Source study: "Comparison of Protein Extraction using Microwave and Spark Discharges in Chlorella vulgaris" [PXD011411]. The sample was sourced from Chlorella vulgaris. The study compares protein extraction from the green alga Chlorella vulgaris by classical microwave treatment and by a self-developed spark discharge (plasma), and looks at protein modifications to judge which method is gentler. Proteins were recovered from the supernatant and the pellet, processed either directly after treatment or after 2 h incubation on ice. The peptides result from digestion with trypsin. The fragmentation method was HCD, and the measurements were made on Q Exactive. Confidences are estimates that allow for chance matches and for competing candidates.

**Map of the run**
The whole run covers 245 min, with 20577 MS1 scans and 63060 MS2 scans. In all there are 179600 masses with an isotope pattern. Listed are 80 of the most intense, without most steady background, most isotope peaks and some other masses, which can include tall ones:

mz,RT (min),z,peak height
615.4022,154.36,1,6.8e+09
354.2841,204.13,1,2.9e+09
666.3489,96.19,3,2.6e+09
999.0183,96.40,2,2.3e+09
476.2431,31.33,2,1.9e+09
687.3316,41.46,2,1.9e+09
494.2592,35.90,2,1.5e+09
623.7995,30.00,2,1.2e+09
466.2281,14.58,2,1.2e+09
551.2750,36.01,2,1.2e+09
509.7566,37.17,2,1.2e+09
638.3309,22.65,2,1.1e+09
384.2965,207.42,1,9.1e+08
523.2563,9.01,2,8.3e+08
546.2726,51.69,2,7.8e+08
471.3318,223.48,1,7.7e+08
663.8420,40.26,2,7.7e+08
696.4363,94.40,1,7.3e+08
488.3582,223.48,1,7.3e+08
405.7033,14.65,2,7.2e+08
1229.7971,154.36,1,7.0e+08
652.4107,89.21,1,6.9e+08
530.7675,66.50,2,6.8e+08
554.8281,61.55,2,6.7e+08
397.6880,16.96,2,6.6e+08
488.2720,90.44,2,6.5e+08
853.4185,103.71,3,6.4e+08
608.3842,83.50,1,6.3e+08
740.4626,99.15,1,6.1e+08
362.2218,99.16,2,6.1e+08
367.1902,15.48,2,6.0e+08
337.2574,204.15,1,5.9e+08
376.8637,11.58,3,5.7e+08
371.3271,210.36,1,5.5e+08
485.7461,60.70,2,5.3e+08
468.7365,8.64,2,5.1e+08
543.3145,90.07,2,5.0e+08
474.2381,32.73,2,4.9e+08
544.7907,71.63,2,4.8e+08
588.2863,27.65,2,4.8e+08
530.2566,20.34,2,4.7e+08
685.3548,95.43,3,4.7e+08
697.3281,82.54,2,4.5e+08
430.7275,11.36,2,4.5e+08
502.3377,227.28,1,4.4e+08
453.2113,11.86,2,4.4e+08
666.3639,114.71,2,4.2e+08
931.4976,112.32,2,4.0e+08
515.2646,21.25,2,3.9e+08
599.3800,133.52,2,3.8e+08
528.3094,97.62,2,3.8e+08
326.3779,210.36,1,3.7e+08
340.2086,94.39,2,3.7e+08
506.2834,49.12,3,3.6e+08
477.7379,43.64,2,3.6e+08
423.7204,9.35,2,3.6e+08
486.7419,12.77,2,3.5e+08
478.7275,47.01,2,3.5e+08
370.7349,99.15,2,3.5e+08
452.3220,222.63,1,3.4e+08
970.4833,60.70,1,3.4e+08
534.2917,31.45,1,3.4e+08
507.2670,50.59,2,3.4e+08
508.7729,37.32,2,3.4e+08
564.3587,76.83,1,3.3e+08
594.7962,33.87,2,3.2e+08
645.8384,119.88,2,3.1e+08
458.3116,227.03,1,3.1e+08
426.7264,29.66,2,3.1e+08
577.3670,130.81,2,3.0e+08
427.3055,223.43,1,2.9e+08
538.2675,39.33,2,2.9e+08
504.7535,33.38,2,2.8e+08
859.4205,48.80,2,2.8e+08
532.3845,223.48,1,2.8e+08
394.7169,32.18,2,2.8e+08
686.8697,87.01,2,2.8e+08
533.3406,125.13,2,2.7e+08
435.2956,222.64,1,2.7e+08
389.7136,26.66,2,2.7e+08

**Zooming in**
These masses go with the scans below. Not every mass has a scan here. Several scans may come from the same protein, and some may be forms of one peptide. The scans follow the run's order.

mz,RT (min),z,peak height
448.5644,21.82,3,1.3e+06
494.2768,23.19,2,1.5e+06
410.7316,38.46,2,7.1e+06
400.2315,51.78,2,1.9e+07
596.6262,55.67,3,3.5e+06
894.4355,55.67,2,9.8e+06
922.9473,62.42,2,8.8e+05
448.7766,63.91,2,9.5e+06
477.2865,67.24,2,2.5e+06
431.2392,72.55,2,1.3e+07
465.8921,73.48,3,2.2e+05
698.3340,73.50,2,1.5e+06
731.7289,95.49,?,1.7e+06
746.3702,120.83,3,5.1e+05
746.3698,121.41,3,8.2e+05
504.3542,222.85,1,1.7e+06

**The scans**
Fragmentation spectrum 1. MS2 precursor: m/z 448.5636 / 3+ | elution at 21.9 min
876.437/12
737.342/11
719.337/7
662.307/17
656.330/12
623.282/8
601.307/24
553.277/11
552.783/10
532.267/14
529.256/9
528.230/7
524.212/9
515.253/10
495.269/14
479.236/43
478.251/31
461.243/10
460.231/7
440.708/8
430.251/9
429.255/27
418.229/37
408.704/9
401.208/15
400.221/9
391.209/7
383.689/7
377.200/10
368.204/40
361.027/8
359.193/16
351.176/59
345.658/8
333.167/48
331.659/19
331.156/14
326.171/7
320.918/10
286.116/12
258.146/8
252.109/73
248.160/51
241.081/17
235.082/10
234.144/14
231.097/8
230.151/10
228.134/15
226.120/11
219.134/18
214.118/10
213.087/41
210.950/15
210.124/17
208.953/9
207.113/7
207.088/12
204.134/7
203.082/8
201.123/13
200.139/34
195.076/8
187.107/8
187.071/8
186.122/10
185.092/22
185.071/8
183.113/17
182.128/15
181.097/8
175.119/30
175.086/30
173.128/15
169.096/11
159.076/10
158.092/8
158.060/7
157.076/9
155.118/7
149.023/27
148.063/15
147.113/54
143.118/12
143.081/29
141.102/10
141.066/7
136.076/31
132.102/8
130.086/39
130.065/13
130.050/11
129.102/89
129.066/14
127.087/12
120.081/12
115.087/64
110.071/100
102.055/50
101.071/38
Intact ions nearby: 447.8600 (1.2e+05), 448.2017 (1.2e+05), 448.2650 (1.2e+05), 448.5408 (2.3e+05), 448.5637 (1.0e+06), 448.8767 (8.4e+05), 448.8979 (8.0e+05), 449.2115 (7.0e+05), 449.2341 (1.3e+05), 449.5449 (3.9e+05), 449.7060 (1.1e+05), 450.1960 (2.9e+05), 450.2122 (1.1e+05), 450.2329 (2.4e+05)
Matches:
1. AAPDLSDKQPSSK, probability 99%
Annotated peaks: 101.07 [imm(Q)], 115.09 [a_2], 129.10 [y_1-H2O], 130.09 [y_1-NH3], 143.08 [b_2], 147.11 [y_1], 234.14 [y_2], 400.22 [y_4-H2O], 401.21 [y_4-NH3], 418.23 [y_4], 495.27 [y_9^2], 529.26 [y_5-NH3], 552.78 [y_10^2], 601.31 [y_11^2], 876.44 [y_8]

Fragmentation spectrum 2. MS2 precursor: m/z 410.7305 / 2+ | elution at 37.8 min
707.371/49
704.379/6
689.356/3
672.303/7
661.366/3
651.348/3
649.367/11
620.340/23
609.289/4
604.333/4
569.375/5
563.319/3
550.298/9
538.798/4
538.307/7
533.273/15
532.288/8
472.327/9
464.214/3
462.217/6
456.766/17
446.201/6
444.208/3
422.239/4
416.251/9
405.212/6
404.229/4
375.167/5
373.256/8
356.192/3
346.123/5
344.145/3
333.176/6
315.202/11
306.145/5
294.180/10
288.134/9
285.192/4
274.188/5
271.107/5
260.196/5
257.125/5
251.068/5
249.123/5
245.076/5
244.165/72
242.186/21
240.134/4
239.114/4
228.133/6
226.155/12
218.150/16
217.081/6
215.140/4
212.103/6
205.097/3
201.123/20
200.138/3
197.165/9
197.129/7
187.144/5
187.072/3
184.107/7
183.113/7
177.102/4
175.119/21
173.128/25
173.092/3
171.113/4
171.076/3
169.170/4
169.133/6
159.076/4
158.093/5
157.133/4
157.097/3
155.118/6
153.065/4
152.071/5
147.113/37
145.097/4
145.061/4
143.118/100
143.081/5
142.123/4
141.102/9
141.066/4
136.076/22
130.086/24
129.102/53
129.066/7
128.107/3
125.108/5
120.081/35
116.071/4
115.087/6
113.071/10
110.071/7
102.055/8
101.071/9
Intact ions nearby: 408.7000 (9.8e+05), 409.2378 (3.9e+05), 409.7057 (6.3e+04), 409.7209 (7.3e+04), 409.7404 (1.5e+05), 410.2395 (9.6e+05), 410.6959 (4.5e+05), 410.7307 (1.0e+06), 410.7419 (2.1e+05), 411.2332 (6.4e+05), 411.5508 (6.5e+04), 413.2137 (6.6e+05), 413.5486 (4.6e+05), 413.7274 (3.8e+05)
Matches:
1. LSGFTAPK, probability 99%
Annotated peaks: 120.08 [imm(F)], 129.10 [y_1-H2O], 130.09 [y_1-NH3], 147.11 [y_1], 173.13 [a_2], 183.11 [b_2-H2O], 201.12 [b_2], 226.16 [y_2-H2O], 240.13 [b_3-H2O], 244.17 [y_2], 288.13 [internal-GFT-H2O], 306.15 [internal-GFT], 315.20 [y_3], 405.21 [b_4], 416.25 [y_4], 563.32 [y_5], 620.34 [y_6], 689.36 [y_7-H2O], 707.37 [y_7]

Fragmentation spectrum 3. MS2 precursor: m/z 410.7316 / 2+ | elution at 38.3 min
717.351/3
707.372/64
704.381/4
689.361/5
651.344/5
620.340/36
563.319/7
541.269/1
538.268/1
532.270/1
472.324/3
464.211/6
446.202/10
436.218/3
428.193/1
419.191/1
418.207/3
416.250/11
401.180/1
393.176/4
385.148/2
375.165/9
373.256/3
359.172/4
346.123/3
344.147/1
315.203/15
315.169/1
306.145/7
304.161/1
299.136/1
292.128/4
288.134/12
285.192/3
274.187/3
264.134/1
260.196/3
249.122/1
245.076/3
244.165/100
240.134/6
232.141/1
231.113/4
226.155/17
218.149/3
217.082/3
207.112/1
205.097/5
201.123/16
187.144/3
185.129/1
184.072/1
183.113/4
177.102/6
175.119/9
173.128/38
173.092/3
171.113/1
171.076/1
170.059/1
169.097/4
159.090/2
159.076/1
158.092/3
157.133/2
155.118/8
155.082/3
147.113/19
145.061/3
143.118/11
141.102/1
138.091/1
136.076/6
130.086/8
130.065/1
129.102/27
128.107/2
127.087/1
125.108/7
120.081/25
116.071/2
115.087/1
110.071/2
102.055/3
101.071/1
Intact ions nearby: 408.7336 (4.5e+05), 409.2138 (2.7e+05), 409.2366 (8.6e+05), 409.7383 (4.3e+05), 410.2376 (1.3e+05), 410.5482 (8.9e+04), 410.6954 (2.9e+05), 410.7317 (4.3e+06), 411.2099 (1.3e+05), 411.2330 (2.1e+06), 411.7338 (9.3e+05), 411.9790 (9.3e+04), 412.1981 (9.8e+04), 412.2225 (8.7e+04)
Same precursor as scan 2. Shared peaks include that scan's b_2, y_1, y_2, y_3, y_4, y_5, y_6 and y_7.
Matches:
1. LSGFTAPK, probability 99%
Annotated peaks: 120.08 [imm(F)], 129.10 [y_1-H2O], 130.09 [y_1-NH3], 141.10 [internal-AP-CO], 145.06 [internal-SG], 147.11 [y_1], 155.08 [internal-TA-H2O], 169.10 [internal-AP], 173.09 [internal-TA], 173.13 [a_2], 177.10 [internal-GF-CO], 183.11 [b_2-H2O], 201.12 [b_2], 205.10 [internal-GF], 226.16 [y_2-H2O], 231.11 [internal-FT-H2O], 240.13 [b_3-H2O], 244.17 [y_2], 249.12 [internal-FT], 288.13 [internal-GFT-H2O], 292.13 [internal-SGF], 306.15 [internal-GFT], 315.20 [y_3], 393.18 [internal-SGFT], 416.25 [y_4], 563.32 [y_5], 620.34 [y_6], 689.36 [y_7-H2O], 707.37 [y_7]

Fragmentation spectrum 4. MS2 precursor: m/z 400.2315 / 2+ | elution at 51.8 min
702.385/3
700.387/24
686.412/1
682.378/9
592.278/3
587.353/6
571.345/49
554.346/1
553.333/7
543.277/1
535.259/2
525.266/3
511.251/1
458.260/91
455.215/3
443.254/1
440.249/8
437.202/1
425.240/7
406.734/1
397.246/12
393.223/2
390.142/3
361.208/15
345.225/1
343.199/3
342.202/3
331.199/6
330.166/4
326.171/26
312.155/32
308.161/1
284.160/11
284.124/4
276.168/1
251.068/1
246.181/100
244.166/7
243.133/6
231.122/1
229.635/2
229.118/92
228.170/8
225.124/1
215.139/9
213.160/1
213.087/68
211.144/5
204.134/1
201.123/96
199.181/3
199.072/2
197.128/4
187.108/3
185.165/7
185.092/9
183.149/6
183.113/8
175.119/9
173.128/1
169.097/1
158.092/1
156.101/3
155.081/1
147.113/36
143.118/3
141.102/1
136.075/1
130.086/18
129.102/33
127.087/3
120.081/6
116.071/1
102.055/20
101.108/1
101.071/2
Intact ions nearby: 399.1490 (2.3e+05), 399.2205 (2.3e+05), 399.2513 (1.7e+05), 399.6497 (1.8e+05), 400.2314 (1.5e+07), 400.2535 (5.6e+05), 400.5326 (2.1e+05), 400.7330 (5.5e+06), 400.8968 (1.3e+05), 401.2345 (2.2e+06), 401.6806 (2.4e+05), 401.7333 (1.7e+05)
Matches:
1. VELPDVK, probability 99%
Annotated peaks: 101.11 [imm(K)], 102.06 [imm(E)], 129.10 [y_1-H2O], 130.09 [y_1-NH3], 147.11 [y_1], 183.15 [internal-LP-CO], 185.09 [internal-PD-CO], 201.12 [a_2], 211.14 [internal-LP], 213.09 [internal-PD], 215.14 [internal-EL-CO], 225.12 [internal-EL-H2O], 228.17 [y_2-H2O], 229.12 [b_2], 229.64 [y_4^2], 243.13 [internal-EL], 246.18 [y_2], 312.16 [internal-PDV], 326.17 [internal-LPD], 342.20 [b_3], 343.20 [y_3-H2O], 361.21 [y_3], 425.24 [internal-LPDV], 440.25 [y_4-H2O], 455.22 [internal-ELPD], 458.26 [y_4], 553.33 [y_5-H2O], 571.35 [y_5], 682.38 [y_6-H2O], 700.39 [y_6]

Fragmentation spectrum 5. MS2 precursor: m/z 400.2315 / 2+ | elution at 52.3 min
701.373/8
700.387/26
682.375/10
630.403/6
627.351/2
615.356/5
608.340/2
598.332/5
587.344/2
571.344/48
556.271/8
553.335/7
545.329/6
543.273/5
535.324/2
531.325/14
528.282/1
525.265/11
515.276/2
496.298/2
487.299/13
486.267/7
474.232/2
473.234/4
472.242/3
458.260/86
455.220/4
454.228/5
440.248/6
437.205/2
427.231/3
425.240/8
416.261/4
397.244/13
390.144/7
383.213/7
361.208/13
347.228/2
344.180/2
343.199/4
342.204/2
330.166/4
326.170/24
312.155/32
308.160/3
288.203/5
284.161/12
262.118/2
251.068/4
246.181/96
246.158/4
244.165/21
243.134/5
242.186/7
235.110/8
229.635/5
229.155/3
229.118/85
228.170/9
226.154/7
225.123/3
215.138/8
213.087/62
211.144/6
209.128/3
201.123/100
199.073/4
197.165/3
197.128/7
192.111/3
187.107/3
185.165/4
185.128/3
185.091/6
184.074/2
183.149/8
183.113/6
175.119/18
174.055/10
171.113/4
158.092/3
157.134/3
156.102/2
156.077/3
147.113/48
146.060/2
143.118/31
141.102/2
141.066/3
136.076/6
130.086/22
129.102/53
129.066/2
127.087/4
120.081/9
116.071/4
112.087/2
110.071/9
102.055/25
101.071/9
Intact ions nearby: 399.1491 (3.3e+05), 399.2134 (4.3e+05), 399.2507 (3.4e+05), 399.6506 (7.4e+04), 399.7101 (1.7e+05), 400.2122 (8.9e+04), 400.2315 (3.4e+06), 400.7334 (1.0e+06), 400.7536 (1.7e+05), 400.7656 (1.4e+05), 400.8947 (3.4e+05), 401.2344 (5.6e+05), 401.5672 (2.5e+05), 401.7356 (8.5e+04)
Same precursor as scan 4. The peaks in common include that scan's b_3, y_1, y_2, y_3, y_4, y_4^2, y_5 and y_6.
Matches:
1. VELPDVK, probability 99%
Annotated peaks: 102.06 [imm(E)], 129.10 [y_1-H2O], 130.09 [y_1-NH3], 147.11 [y_1], 183.15 [internal-LP-CO], 185.09 [internal-PD-CO], 201.12 [a_2], 211.14 [internal-LP], 213.09 [internal-PD], 215.14 [internal-EL-CO], 225.12 [internal-EL-H2O], 228.17 [y_2-H2O], 229.12 [b_2], 229.16 [y_2-NH3], 229.64 [y_4^2], 243.13 [internal-EL], 246.18 [y_2], 312.16 [internal-PDV], 326.17 [internal-LPD], 342.20 [b_3], 343.20 [y_3-H2O], 344.18 [y_3-NH3], 361.21 [y_3], 425.24 [internal-LPDV], 440.25 [y_4-H2O], 458.26 [y_4], 553.34 [y_5-H2O], 571.34 [y_5], 682.38 [y_6-H2O], 700.39 [y_6]

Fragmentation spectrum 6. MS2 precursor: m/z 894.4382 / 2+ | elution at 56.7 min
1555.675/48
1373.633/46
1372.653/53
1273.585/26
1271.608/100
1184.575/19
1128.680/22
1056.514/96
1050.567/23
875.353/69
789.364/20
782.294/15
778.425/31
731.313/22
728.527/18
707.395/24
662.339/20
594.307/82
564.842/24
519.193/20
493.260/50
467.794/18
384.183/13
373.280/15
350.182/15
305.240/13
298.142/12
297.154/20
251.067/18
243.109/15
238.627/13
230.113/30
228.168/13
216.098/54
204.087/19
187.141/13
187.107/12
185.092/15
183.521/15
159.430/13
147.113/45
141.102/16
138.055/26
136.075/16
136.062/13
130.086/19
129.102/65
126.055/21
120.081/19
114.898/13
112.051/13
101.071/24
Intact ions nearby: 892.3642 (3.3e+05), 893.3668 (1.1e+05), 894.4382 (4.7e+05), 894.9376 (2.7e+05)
Matches:
1. LSNTTSQYDALTGSTTK, probability 99%
Annotated peaks: 101.07 [imm(Q)], 129.10 [y_1-H2O], 130.09 [y_1-NH3], 136.08 [imm(Y)], 147.11 [y_1], 297.15 [b_3-H2O], 298.14 [b_3-NH3], 493.26 [y_5], 594.31 [y_6], 707.40 [y_7], 778.43 [y_8], 1056.51 [y_10], 1184.58 [y_11], 1271.61 [y_12], 1372.65 [y_13]

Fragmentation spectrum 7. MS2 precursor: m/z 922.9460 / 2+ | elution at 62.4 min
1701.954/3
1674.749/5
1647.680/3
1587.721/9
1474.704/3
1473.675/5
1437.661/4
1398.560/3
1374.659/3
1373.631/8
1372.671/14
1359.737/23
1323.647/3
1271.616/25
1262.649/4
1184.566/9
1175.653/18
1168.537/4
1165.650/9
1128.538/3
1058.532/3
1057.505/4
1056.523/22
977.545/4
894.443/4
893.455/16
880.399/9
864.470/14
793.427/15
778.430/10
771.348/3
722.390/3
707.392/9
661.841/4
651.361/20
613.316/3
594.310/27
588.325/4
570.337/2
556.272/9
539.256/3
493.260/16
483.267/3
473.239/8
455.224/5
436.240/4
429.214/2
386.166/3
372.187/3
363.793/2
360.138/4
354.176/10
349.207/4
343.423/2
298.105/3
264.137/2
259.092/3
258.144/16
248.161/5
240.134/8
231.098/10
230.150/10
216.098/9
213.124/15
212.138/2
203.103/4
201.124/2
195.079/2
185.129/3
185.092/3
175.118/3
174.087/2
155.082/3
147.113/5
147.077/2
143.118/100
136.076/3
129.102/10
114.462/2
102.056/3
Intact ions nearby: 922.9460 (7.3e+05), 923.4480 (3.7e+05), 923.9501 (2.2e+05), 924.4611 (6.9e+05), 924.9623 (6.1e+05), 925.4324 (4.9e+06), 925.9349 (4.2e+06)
Compared with scan 6, the neutral mass is about 57.02 Da heavier. Shared peaks include scan 6's y_5, y_6, y_7, y_8, y_10, y_11, y_12 and y_13.
Matches:
1. [Carbamidomethyl]-LSNTTSQYDALTGSTTK, probability 65%
Annotated peaks: 129.10 [y_1-H2O], 136.08 [imm(Y)], 143.12 [a_1], 147.11 [y_1], 185.09 [internal-TT-H2O], 185.13 [internal-AL], 203.10 [internal-TT], 216.10 [internal-NT], 230.15 [a_2], 240.13 [b_2-H2O], 248.16 [y_2], 258.14 [b_2], 349.21 [y_3], 354.18 [b_3-H2O], 372.19 [b_3], 436.24 [y_4], 455.22 [b_4-H2O], 473.24 [b_4], 493.26 [y_5], 556.27 [b_5-H2O], 594.31 [y_6], 707.39 [y_7], 778.43 [y_8], 893.46 [y_9], 1056.52 [y_10], 1184.57 [y_11], 1271.62 [y_12], 1372.67 [y_13]

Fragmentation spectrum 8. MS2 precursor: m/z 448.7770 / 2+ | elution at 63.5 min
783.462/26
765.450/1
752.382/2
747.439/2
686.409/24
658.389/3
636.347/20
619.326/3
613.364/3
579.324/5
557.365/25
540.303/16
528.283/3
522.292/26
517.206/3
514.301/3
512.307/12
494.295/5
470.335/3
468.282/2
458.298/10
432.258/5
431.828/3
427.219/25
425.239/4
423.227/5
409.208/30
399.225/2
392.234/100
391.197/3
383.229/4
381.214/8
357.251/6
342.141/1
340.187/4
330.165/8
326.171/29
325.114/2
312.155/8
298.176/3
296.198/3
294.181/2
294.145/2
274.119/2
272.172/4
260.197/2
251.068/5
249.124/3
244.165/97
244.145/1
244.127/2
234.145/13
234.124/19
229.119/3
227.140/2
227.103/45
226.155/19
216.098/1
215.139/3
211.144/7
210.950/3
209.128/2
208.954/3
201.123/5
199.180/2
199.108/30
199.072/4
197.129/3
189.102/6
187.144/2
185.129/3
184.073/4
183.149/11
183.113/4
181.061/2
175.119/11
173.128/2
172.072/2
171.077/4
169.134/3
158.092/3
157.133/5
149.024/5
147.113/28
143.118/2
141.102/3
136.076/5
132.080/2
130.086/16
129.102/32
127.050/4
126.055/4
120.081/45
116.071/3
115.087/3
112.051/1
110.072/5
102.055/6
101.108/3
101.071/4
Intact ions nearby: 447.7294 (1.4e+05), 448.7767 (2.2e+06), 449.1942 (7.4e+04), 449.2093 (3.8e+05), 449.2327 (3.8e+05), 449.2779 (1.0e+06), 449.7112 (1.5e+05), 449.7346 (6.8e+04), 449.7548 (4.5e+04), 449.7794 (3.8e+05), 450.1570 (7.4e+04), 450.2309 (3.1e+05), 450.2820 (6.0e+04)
Matches:
1. IPEVTIPK, probability 99%
Annotated peaks: 101.11 [imm(K)], 102.06 [imm(E)], 129.10 [y_1-H2O], 130.09 [y_1-NH3], 147.11 [y_1], 173.13 [internal-VT-CO], 183.11 [internal-VT-H2O], 183.15 [a_2], 187.14 [internal-TI-CO], 197.13 [internal-TI-H2O], 199.11 [internal-PE-CO], 201.12 [internal-VT], 211.14 [b_2], 215.14 [internal-TI], 226.16 [y_2-H2O], 227.10 [internal-PE], 227.14 [y_2-NH3], 229.12 [internal-EV], 244.17 [y_2], 312.16 [internal-EVT-H2O], 326.17 [internal-PEV], 330.17 [internal-EVT], 340.19 [b_3], 357.25 [y_3], 383.23 [y_7-H2O^2], 392.23 [y_7^2], 427.22 [internal-PEVT], 458.30 [y_4], 512.31 [a_5], 522.29 [b_5-H2O], 540.30 [b_5], 557.37 [y_5], 686.41 [y_6], 765.45 [y_7-H2O], 783.46 [y_7]

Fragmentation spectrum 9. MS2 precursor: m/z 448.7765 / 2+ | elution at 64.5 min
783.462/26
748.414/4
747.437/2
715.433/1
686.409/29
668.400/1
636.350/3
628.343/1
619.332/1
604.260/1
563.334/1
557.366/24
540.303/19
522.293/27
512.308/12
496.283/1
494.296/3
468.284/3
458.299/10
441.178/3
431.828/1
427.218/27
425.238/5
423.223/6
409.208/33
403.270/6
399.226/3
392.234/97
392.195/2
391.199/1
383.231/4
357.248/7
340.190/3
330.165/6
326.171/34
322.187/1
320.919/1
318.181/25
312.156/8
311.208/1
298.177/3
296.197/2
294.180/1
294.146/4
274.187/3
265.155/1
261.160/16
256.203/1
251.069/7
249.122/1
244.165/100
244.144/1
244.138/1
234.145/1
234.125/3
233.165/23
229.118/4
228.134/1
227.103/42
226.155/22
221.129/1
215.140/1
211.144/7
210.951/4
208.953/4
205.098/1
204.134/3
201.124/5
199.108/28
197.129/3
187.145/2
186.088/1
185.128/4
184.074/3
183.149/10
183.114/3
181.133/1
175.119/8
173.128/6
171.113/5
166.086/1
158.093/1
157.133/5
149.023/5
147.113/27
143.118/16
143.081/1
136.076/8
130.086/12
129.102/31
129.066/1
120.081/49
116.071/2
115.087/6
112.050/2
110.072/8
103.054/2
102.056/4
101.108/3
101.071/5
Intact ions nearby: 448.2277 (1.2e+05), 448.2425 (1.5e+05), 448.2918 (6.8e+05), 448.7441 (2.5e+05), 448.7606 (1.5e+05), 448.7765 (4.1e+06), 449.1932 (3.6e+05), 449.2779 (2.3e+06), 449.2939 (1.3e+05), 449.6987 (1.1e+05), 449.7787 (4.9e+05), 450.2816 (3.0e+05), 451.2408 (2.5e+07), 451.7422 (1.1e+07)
Same precursor as scan 8. Recurring here: scan 8's y_1, y_2, y_3, y_4, y_5, y_6, y_7 and y_7^2.
Matches:
1. IPEVTIPK, probability 99%
Annotated peaks: 101.11 [imm(K)], 102.06 [imm(E)], 129.10 [y_1-H2O], 130.09 [y_1-NH3], 147.11 [y_1], 173.13 [internal-VT-CO], 183.11 [internal-VT-H2O], 183.15 [a_2], 187.15 [internal-TI-CO], 197.13 [internal-TI-H2O], 199.11 [internal-PE-CO], 201.12 [internal-VT], 211.14 [b_2], 215.14 [internal-TI], 226.16 [y_2-H2O], 227.10 [internal-PE], 229.12 [internal-EV], 244.17 [y_2], 312.16 [internal-EVT-H2O], 326.17 [internal-PEV], 330.17 [internal-EVT], 340.19 [b_3], 357.25 [y_3], 383.23 [y_7-H2O^2], 392.23 [y_7^2], 427.22 [internal-PEVT], 458.30 [y_4], 512.31 [a_5], 522.29 [b_5-H2O], 540.30 [b_5], 557.37 [y_5], 668.40 [y_6-H2O], 686.41 [y_6], 783.46 [y_7]

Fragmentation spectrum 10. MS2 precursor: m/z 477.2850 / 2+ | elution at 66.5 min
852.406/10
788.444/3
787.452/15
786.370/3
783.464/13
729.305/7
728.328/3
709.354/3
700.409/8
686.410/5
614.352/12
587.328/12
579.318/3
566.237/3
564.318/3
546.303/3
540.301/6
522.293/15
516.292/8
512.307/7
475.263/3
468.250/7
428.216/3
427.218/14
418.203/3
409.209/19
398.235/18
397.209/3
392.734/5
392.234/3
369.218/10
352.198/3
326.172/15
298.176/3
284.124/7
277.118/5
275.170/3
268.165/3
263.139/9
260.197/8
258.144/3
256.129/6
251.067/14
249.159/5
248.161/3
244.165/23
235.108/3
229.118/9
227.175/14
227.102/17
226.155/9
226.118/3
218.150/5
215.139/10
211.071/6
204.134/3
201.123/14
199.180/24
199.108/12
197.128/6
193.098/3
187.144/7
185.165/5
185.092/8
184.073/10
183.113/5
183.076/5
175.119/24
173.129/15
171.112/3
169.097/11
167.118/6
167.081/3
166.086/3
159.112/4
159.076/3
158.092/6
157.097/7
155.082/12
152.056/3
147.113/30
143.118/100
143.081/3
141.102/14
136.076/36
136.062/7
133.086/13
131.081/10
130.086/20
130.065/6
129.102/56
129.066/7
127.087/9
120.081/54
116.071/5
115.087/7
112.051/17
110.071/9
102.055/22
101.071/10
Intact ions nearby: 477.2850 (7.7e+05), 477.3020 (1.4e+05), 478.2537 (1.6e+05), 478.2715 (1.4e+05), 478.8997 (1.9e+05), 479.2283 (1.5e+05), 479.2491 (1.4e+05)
Relative to scan 8, the neutral mass is about 57.02 Da heavier. The peaks in common include that scan's y_1, y_2, y_6, y_7 and y_7^2. Moved by the same mass: scan 8's b_2 to 268.17, b_3 to 397.21.
Matches:
1. [Carbamidomethyl]-IPEVTIPK, probability 50%
Annotated peaks: 102.06 [imm(E)], 129.10 [y_1-H2O], 130.09 [y_1-NH3], 143.12 [a_1], 147.11 [y_1], 171.11 [b_1], 226.16 [y_2-H2O], 244.17 [y_2], 268.17 [b_2], 326.17 [internal-PEV], 369.22 [a_3], 392.23 [y_7^2], 397.21 [b_3], 427.22 [internal-PEVT], 540.30 [internal-PEVTI], 579.32 [b_5-H2O], 686.41 [y_6], 783.46 [y_7]

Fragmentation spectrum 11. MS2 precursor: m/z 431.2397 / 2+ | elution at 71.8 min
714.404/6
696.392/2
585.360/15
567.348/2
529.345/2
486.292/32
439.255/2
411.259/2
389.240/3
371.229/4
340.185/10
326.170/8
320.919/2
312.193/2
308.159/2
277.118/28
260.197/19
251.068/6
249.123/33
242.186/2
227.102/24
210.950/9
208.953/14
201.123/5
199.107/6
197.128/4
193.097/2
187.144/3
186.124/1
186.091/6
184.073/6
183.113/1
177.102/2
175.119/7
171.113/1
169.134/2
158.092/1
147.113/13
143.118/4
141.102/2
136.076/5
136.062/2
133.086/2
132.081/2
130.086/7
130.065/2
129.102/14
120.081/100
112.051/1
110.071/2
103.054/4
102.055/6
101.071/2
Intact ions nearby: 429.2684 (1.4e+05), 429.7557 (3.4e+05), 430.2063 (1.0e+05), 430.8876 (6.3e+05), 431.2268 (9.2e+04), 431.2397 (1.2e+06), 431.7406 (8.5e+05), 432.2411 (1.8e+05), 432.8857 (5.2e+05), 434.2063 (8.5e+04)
Matches:
1. FEVPEIK, probability 99%
Annotated peaks: 102.06 [imm(E)], 120.08 [imm(F)], 129.10 [y_1-H2O], 130.09 [y_1-NH3], 147.11 [y_1], 169.13 [internal-VP-CO], 197.13 [internal-VP], 199.11 [internal-PE-CO], 227.10 [internal-PE], 242.19 [y_2-H2O], 249.12 [a_2], 260.20 [y_2], 277.12 [b_2], 308.16 [internal-EVP-H2O], 326.17 [internal-EVP], 340.19 [internal-PEI], 371.23 [y_3-H2O], 389.24 [y_3], 439.26 [internal-VPEI], 486.29 [y_4], 567.35 [y_5-H2O], 585.36 [y_5], 696.39 [y_6-H2O], 714.40 [y_6]

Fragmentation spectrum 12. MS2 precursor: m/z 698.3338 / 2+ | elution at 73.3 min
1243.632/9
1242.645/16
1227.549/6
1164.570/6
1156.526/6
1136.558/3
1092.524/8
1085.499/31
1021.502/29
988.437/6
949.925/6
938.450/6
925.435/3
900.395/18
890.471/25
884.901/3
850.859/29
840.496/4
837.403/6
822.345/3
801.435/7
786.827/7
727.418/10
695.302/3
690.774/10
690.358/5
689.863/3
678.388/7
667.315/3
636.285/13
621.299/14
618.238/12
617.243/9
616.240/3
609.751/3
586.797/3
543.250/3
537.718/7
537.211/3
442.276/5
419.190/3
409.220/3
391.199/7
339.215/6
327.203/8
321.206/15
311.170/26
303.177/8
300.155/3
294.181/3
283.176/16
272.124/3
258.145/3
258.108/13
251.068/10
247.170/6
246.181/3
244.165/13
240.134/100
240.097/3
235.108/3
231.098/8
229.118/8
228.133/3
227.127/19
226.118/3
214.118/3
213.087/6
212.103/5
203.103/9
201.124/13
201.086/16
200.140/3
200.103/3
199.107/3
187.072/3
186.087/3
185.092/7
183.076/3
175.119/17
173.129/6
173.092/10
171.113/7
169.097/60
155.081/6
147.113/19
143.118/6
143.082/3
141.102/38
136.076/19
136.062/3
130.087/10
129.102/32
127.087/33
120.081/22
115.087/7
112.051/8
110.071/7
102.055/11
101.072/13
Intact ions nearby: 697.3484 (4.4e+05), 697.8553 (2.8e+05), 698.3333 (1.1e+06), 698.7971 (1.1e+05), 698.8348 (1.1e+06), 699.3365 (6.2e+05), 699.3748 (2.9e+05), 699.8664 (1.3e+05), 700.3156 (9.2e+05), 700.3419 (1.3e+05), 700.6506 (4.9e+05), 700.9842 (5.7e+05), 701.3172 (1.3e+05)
Matches:
1. PAAAPSFSFEM[Oxidation]PK, probability 99%
Annotated peaks: 102.06 [imm(E)], 120.08 [imm(F)], 129.10 [y_1-H2O], 130.09 [y_1-NH3], 141.10 [a_2], 147.11 [y_1], 169.10 [b_2], 214.12 [internal-AAA], 240.13 [b_3], 244.17 [y_2], 283.18 [a_4], 311.17 [b_4], 327.20 [y_3-CH4SO], 391.20 [y_3], 419.19 [internal-PSFS], 543.25 [y_9^2], 667.32 [y_5], 695.30 [internal-PSFSFE], 988.44 [y_8], 1085.50 [y_9], 1092.52 [y_10-CH4SO], 1156.53 [y_10], 1227.55 [y_11]

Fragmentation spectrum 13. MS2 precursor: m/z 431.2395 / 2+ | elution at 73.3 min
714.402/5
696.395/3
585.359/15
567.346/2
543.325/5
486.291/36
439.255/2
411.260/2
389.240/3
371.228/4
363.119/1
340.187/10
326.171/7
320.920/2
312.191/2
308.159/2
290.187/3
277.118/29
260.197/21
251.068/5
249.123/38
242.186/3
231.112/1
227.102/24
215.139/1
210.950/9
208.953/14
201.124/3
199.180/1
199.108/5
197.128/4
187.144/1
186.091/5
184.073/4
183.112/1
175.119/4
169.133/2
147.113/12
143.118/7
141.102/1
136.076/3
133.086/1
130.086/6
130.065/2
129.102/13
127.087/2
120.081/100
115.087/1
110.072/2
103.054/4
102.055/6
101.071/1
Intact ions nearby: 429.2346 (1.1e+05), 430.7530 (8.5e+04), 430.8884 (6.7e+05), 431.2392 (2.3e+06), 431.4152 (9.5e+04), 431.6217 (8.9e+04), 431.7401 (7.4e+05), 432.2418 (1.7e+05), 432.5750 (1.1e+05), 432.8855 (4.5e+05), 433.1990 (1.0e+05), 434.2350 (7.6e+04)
The same precursor as scan 11, but 2 min later. Recurring here: scan 11's b_2, y_1, y_2, y_3, y_4, y_5 and y_6.
Matches:
1. FEVPEIK, probability 99%
Annotated peaks: 102.06 [imm(E)], 120.08 [imm(F)], 129.10 [y_1-H2O], 130.09 [y_1-NH3], 147.11 [y_1], 169.13 [internal-VP-CO], 197.13 [internal-VP], 199.11 [internal-PE-CO], 227.10 [internal-PE], 242.19 [y_2-H2O], 249.12 [a_2], 260.20 [y_2], 277.12 [b_2], 308.16 [internal-EVP-H2O], 326.17 [internal-EVP], 340.19 [internal-PEI], 371.23 [y_3-H2O], 389.24 [y_3], 439.26 [internal-VPEI], 486.29 [y_4], 567.35 [y_5-H2O], 585.36 [y_5], 696.40 [y_6-H2O], 714.40 [y_6]

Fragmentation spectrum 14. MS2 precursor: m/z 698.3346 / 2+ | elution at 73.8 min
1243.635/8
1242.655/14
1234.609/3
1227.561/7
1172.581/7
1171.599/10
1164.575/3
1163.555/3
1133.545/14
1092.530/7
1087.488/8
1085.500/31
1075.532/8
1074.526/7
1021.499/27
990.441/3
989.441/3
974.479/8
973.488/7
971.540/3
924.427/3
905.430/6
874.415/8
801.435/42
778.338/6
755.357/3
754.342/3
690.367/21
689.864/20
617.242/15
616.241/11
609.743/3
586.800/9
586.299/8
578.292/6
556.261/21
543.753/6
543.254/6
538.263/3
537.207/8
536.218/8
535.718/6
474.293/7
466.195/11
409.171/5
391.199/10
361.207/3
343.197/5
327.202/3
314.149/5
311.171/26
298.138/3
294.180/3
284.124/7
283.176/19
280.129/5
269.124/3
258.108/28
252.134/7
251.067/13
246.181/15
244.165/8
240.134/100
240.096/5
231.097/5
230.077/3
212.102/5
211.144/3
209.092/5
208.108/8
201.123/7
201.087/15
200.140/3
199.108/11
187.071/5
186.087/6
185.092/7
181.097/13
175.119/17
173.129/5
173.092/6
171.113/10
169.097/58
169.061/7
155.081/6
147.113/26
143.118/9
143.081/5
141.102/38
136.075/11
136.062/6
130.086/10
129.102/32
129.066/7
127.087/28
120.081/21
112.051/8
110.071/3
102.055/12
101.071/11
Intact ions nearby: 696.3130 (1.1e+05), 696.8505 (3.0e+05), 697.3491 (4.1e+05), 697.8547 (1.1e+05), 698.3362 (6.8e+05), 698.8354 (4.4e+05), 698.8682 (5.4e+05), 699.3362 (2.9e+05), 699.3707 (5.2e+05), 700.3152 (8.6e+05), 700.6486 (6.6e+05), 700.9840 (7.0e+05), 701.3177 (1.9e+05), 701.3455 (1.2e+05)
Same precursor as scan 12. Shared peaks include scan 12's b_3, b_4, y_1, y_2, y_3, y_9, y_9^2 and y_11.
Matches:
1. PAAAPSFSFEM[Oxidation]PK, probability 99%
Annotated peaks: 102.06 [imm(E)], 120.08 [imm(F)], 129.10 [y_1-H2O], 130.09 [y_1-NH3], 141.10 [a_2], 147.11 [y_1], 169.10 [b_2], 240.13 [b_3], 244.17 [y_2], 283.18 [a_4], 311.17 [b_4], 327.20 [y_3-CH4SO], 391.20 [y_3], 543.25 [y_9^2], 543.75 [y_9^2 M+1], 754.34 [y_6], 1021.50 [y_9-CH4SO], 1085.50 [y_9], 1092.53 [y_10-CH4SO], 1227.56 [y_11], 1234.61 [y_12-CH4SO]

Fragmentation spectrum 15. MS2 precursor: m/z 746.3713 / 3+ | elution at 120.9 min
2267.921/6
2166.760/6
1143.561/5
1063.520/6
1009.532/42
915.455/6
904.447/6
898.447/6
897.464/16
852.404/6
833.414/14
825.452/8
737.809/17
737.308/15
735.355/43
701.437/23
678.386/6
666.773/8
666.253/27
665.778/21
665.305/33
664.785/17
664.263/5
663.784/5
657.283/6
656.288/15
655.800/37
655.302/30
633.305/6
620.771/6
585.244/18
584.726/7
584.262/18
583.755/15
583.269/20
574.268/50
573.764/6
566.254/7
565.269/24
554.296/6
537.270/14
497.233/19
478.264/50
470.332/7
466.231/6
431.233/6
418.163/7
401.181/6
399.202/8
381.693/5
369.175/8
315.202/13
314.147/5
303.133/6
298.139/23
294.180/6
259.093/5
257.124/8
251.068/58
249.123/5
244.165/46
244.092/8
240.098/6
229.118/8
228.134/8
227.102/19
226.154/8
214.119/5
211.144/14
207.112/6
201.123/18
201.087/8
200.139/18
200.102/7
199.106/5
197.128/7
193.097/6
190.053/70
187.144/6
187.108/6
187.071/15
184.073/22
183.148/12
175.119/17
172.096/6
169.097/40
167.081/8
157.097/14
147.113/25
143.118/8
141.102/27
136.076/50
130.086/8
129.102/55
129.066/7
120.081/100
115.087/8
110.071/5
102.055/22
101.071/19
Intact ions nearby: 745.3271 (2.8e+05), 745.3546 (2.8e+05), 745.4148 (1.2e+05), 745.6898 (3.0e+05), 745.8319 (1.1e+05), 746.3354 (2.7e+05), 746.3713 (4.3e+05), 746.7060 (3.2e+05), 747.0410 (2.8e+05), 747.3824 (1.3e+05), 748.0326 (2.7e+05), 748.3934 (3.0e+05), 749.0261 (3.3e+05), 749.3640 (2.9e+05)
Matches:
1. PAPEAAQPAFTM[Oxidation]PSFSLPSFK, probability 98%
Annotated peaks: 101.07 [imm(Q)], 102.06 [imm(E)], 120.08 [imm(F)], 129.10 [y_1-H2O], 130.09 [y_1-NH3], 141.10 [a_2], 147.11 [y_1], 169.10 [b_2], 294.18 [y_2], 298.14 [internal-APE], 369.18 [internal-APEA], 466.23 [b_5], 478.26 [y_4], 497.23 [internal-PEAAQ], 537.27 [b_6], 678.39 [y_6], 825.45 [y_7], 833.41 [b_9], 1009.53 [y_9], 1063.52 [b_11-H2O]

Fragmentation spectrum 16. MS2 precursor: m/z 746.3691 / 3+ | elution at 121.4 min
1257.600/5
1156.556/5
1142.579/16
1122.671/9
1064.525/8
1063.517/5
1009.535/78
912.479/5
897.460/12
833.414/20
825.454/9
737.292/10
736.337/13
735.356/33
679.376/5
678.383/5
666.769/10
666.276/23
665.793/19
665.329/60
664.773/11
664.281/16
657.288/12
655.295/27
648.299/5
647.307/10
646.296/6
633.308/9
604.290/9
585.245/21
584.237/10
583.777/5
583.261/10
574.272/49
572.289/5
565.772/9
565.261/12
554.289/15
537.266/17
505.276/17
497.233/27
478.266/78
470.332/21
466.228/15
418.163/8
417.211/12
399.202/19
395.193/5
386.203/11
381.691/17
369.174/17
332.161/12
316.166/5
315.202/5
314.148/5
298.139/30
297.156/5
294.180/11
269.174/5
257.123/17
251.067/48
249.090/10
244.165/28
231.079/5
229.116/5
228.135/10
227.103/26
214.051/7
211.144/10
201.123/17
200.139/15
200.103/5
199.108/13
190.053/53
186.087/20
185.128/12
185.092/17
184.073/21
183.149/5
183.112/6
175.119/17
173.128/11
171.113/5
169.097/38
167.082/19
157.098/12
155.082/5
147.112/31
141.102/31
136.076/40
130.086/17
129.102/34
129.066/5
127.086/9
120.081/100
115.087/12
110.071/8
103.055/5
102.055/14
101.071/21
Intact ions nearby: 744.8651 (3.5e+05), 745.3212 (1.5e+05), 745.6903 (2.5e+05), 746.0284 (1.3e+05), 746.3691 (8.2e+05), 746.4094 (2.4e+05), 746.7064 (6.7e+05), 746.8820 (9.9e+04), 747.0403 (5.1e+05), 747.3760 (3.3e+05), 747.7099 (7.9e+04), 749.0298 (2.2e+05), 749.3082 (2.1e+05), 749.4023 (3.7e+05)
The same precursor as scan 15. Shared peaks include scan 15's b_6, b_9, y_1, y_2, y_4, y_6, y_7 and y_9.
Matches:
1. PAPEAAQPAFTM[Oxidation]PSFSLPSFK, probability 99%
Annotated peaks: 101.07 [imm(Q)], 102.06 [imm(E)], 120.08 [imm(F)], 129.10 [y_1-H2O], 130.09 [y_1-NH3], 141.10 [a_2], 147.11 [y_1], 169.10 [b_2], 294.18 [y_2], 297.16 [internal-AQP], 298.14 [internal-APE], 314.15 [internal-PSF-H2O], 316.17 [internal-PAF], 332.16 [internal-PSF], 369.17 [internal-APEA], 395.19 [b_4], 417.21 [internal-PAFT], 466.23 [b_5], 478.27 [y_4], 497.23 [internal-PEAAQ], 505.28 [y_9^2], 537.27 [b_6], 647.31 [b_7-H2O], 648.30 [b_7-NH3], 665.33 [b_7], 678.38 [y_6], 825.45 [y_7], 833.41 [b_9], 912.48 [y_8], 1009.54 [y_9], 1063.52 [b_11-H2O], 1156.56 [y_10], 1257.60 [y_11]

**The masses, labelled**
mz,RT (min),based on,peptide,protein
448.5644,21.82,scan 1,AAPDLSDKQPSSK,Uncharacterized protein (A0A9D4TGG3)
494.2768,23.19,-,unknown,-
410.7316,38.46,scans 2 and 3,LSGFTAPK,Uncharacterized protein (A0A9D4TGG3)
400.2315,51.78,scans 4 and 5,VELPDVK,Uncharacterized protein (A0A9D4TGG3)
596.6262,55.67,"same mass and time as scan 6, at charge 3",LSNTTSQYDALTGSTTK,Uncharacterized protein (A0A9D4TGG3)
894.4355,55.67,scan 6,LSNTTSQYDALTGSTTK,Uncharacterized protein (A0A9D4TGG3)
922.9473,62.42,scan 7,[Carbamidomethyl]-LSNTTSQYDALTGSTTK (uncertain),"Uncharacterized protein (A0A9D4TGG3), if the peptide is right"
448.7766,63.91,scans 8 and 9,IPEVTIPK,Uncharacterized protein (A0A9D4TGG3)
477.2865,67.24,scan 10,[Carbamidomethyl]-IPEVTIPK (uncertain),"Uncharacterized protein (A0A9D4TGG3), if the peptide is right"
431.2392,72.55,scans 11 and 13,FEVPEIK,Uncharacterized protein (A0A9D4TGG3)
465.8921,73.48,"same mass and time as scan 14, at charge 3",PAAAPSFSFEM[Oxidation]PK,Uncharacterized protein (A0A9D4TGG3)
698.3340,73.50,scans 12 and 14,PAAAPSFSFEM[Oxidation]PK,Uncharacterized protein (A0A9D4TGG3)
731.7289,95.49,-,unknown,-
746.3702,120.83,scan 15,PAPEAAQPAFTM[Oxidation]PSFSLPSFK,Uncharacterized protein (A0A9D4TGG3)
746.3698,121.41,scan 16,PAPEAAQPAFTM[Oxidation]PSFSLPSFK,Uncharacterized protein (A0A9D4TGG3)
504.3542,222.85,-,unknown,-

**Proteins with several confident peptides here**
- Scans 1, 2, 3, 4, 5, 6, 8, 9, 11, 12, 13, 14, 15 and 16: 8 peptides of Uncharacterized protein (D9Q98_008305, A0A9D4TGG3). These scans cover residues 86-115, 118-138, 186-192, 199-218 and 237-252 of its 522 residues. Scans 7 and 10 may belong here too.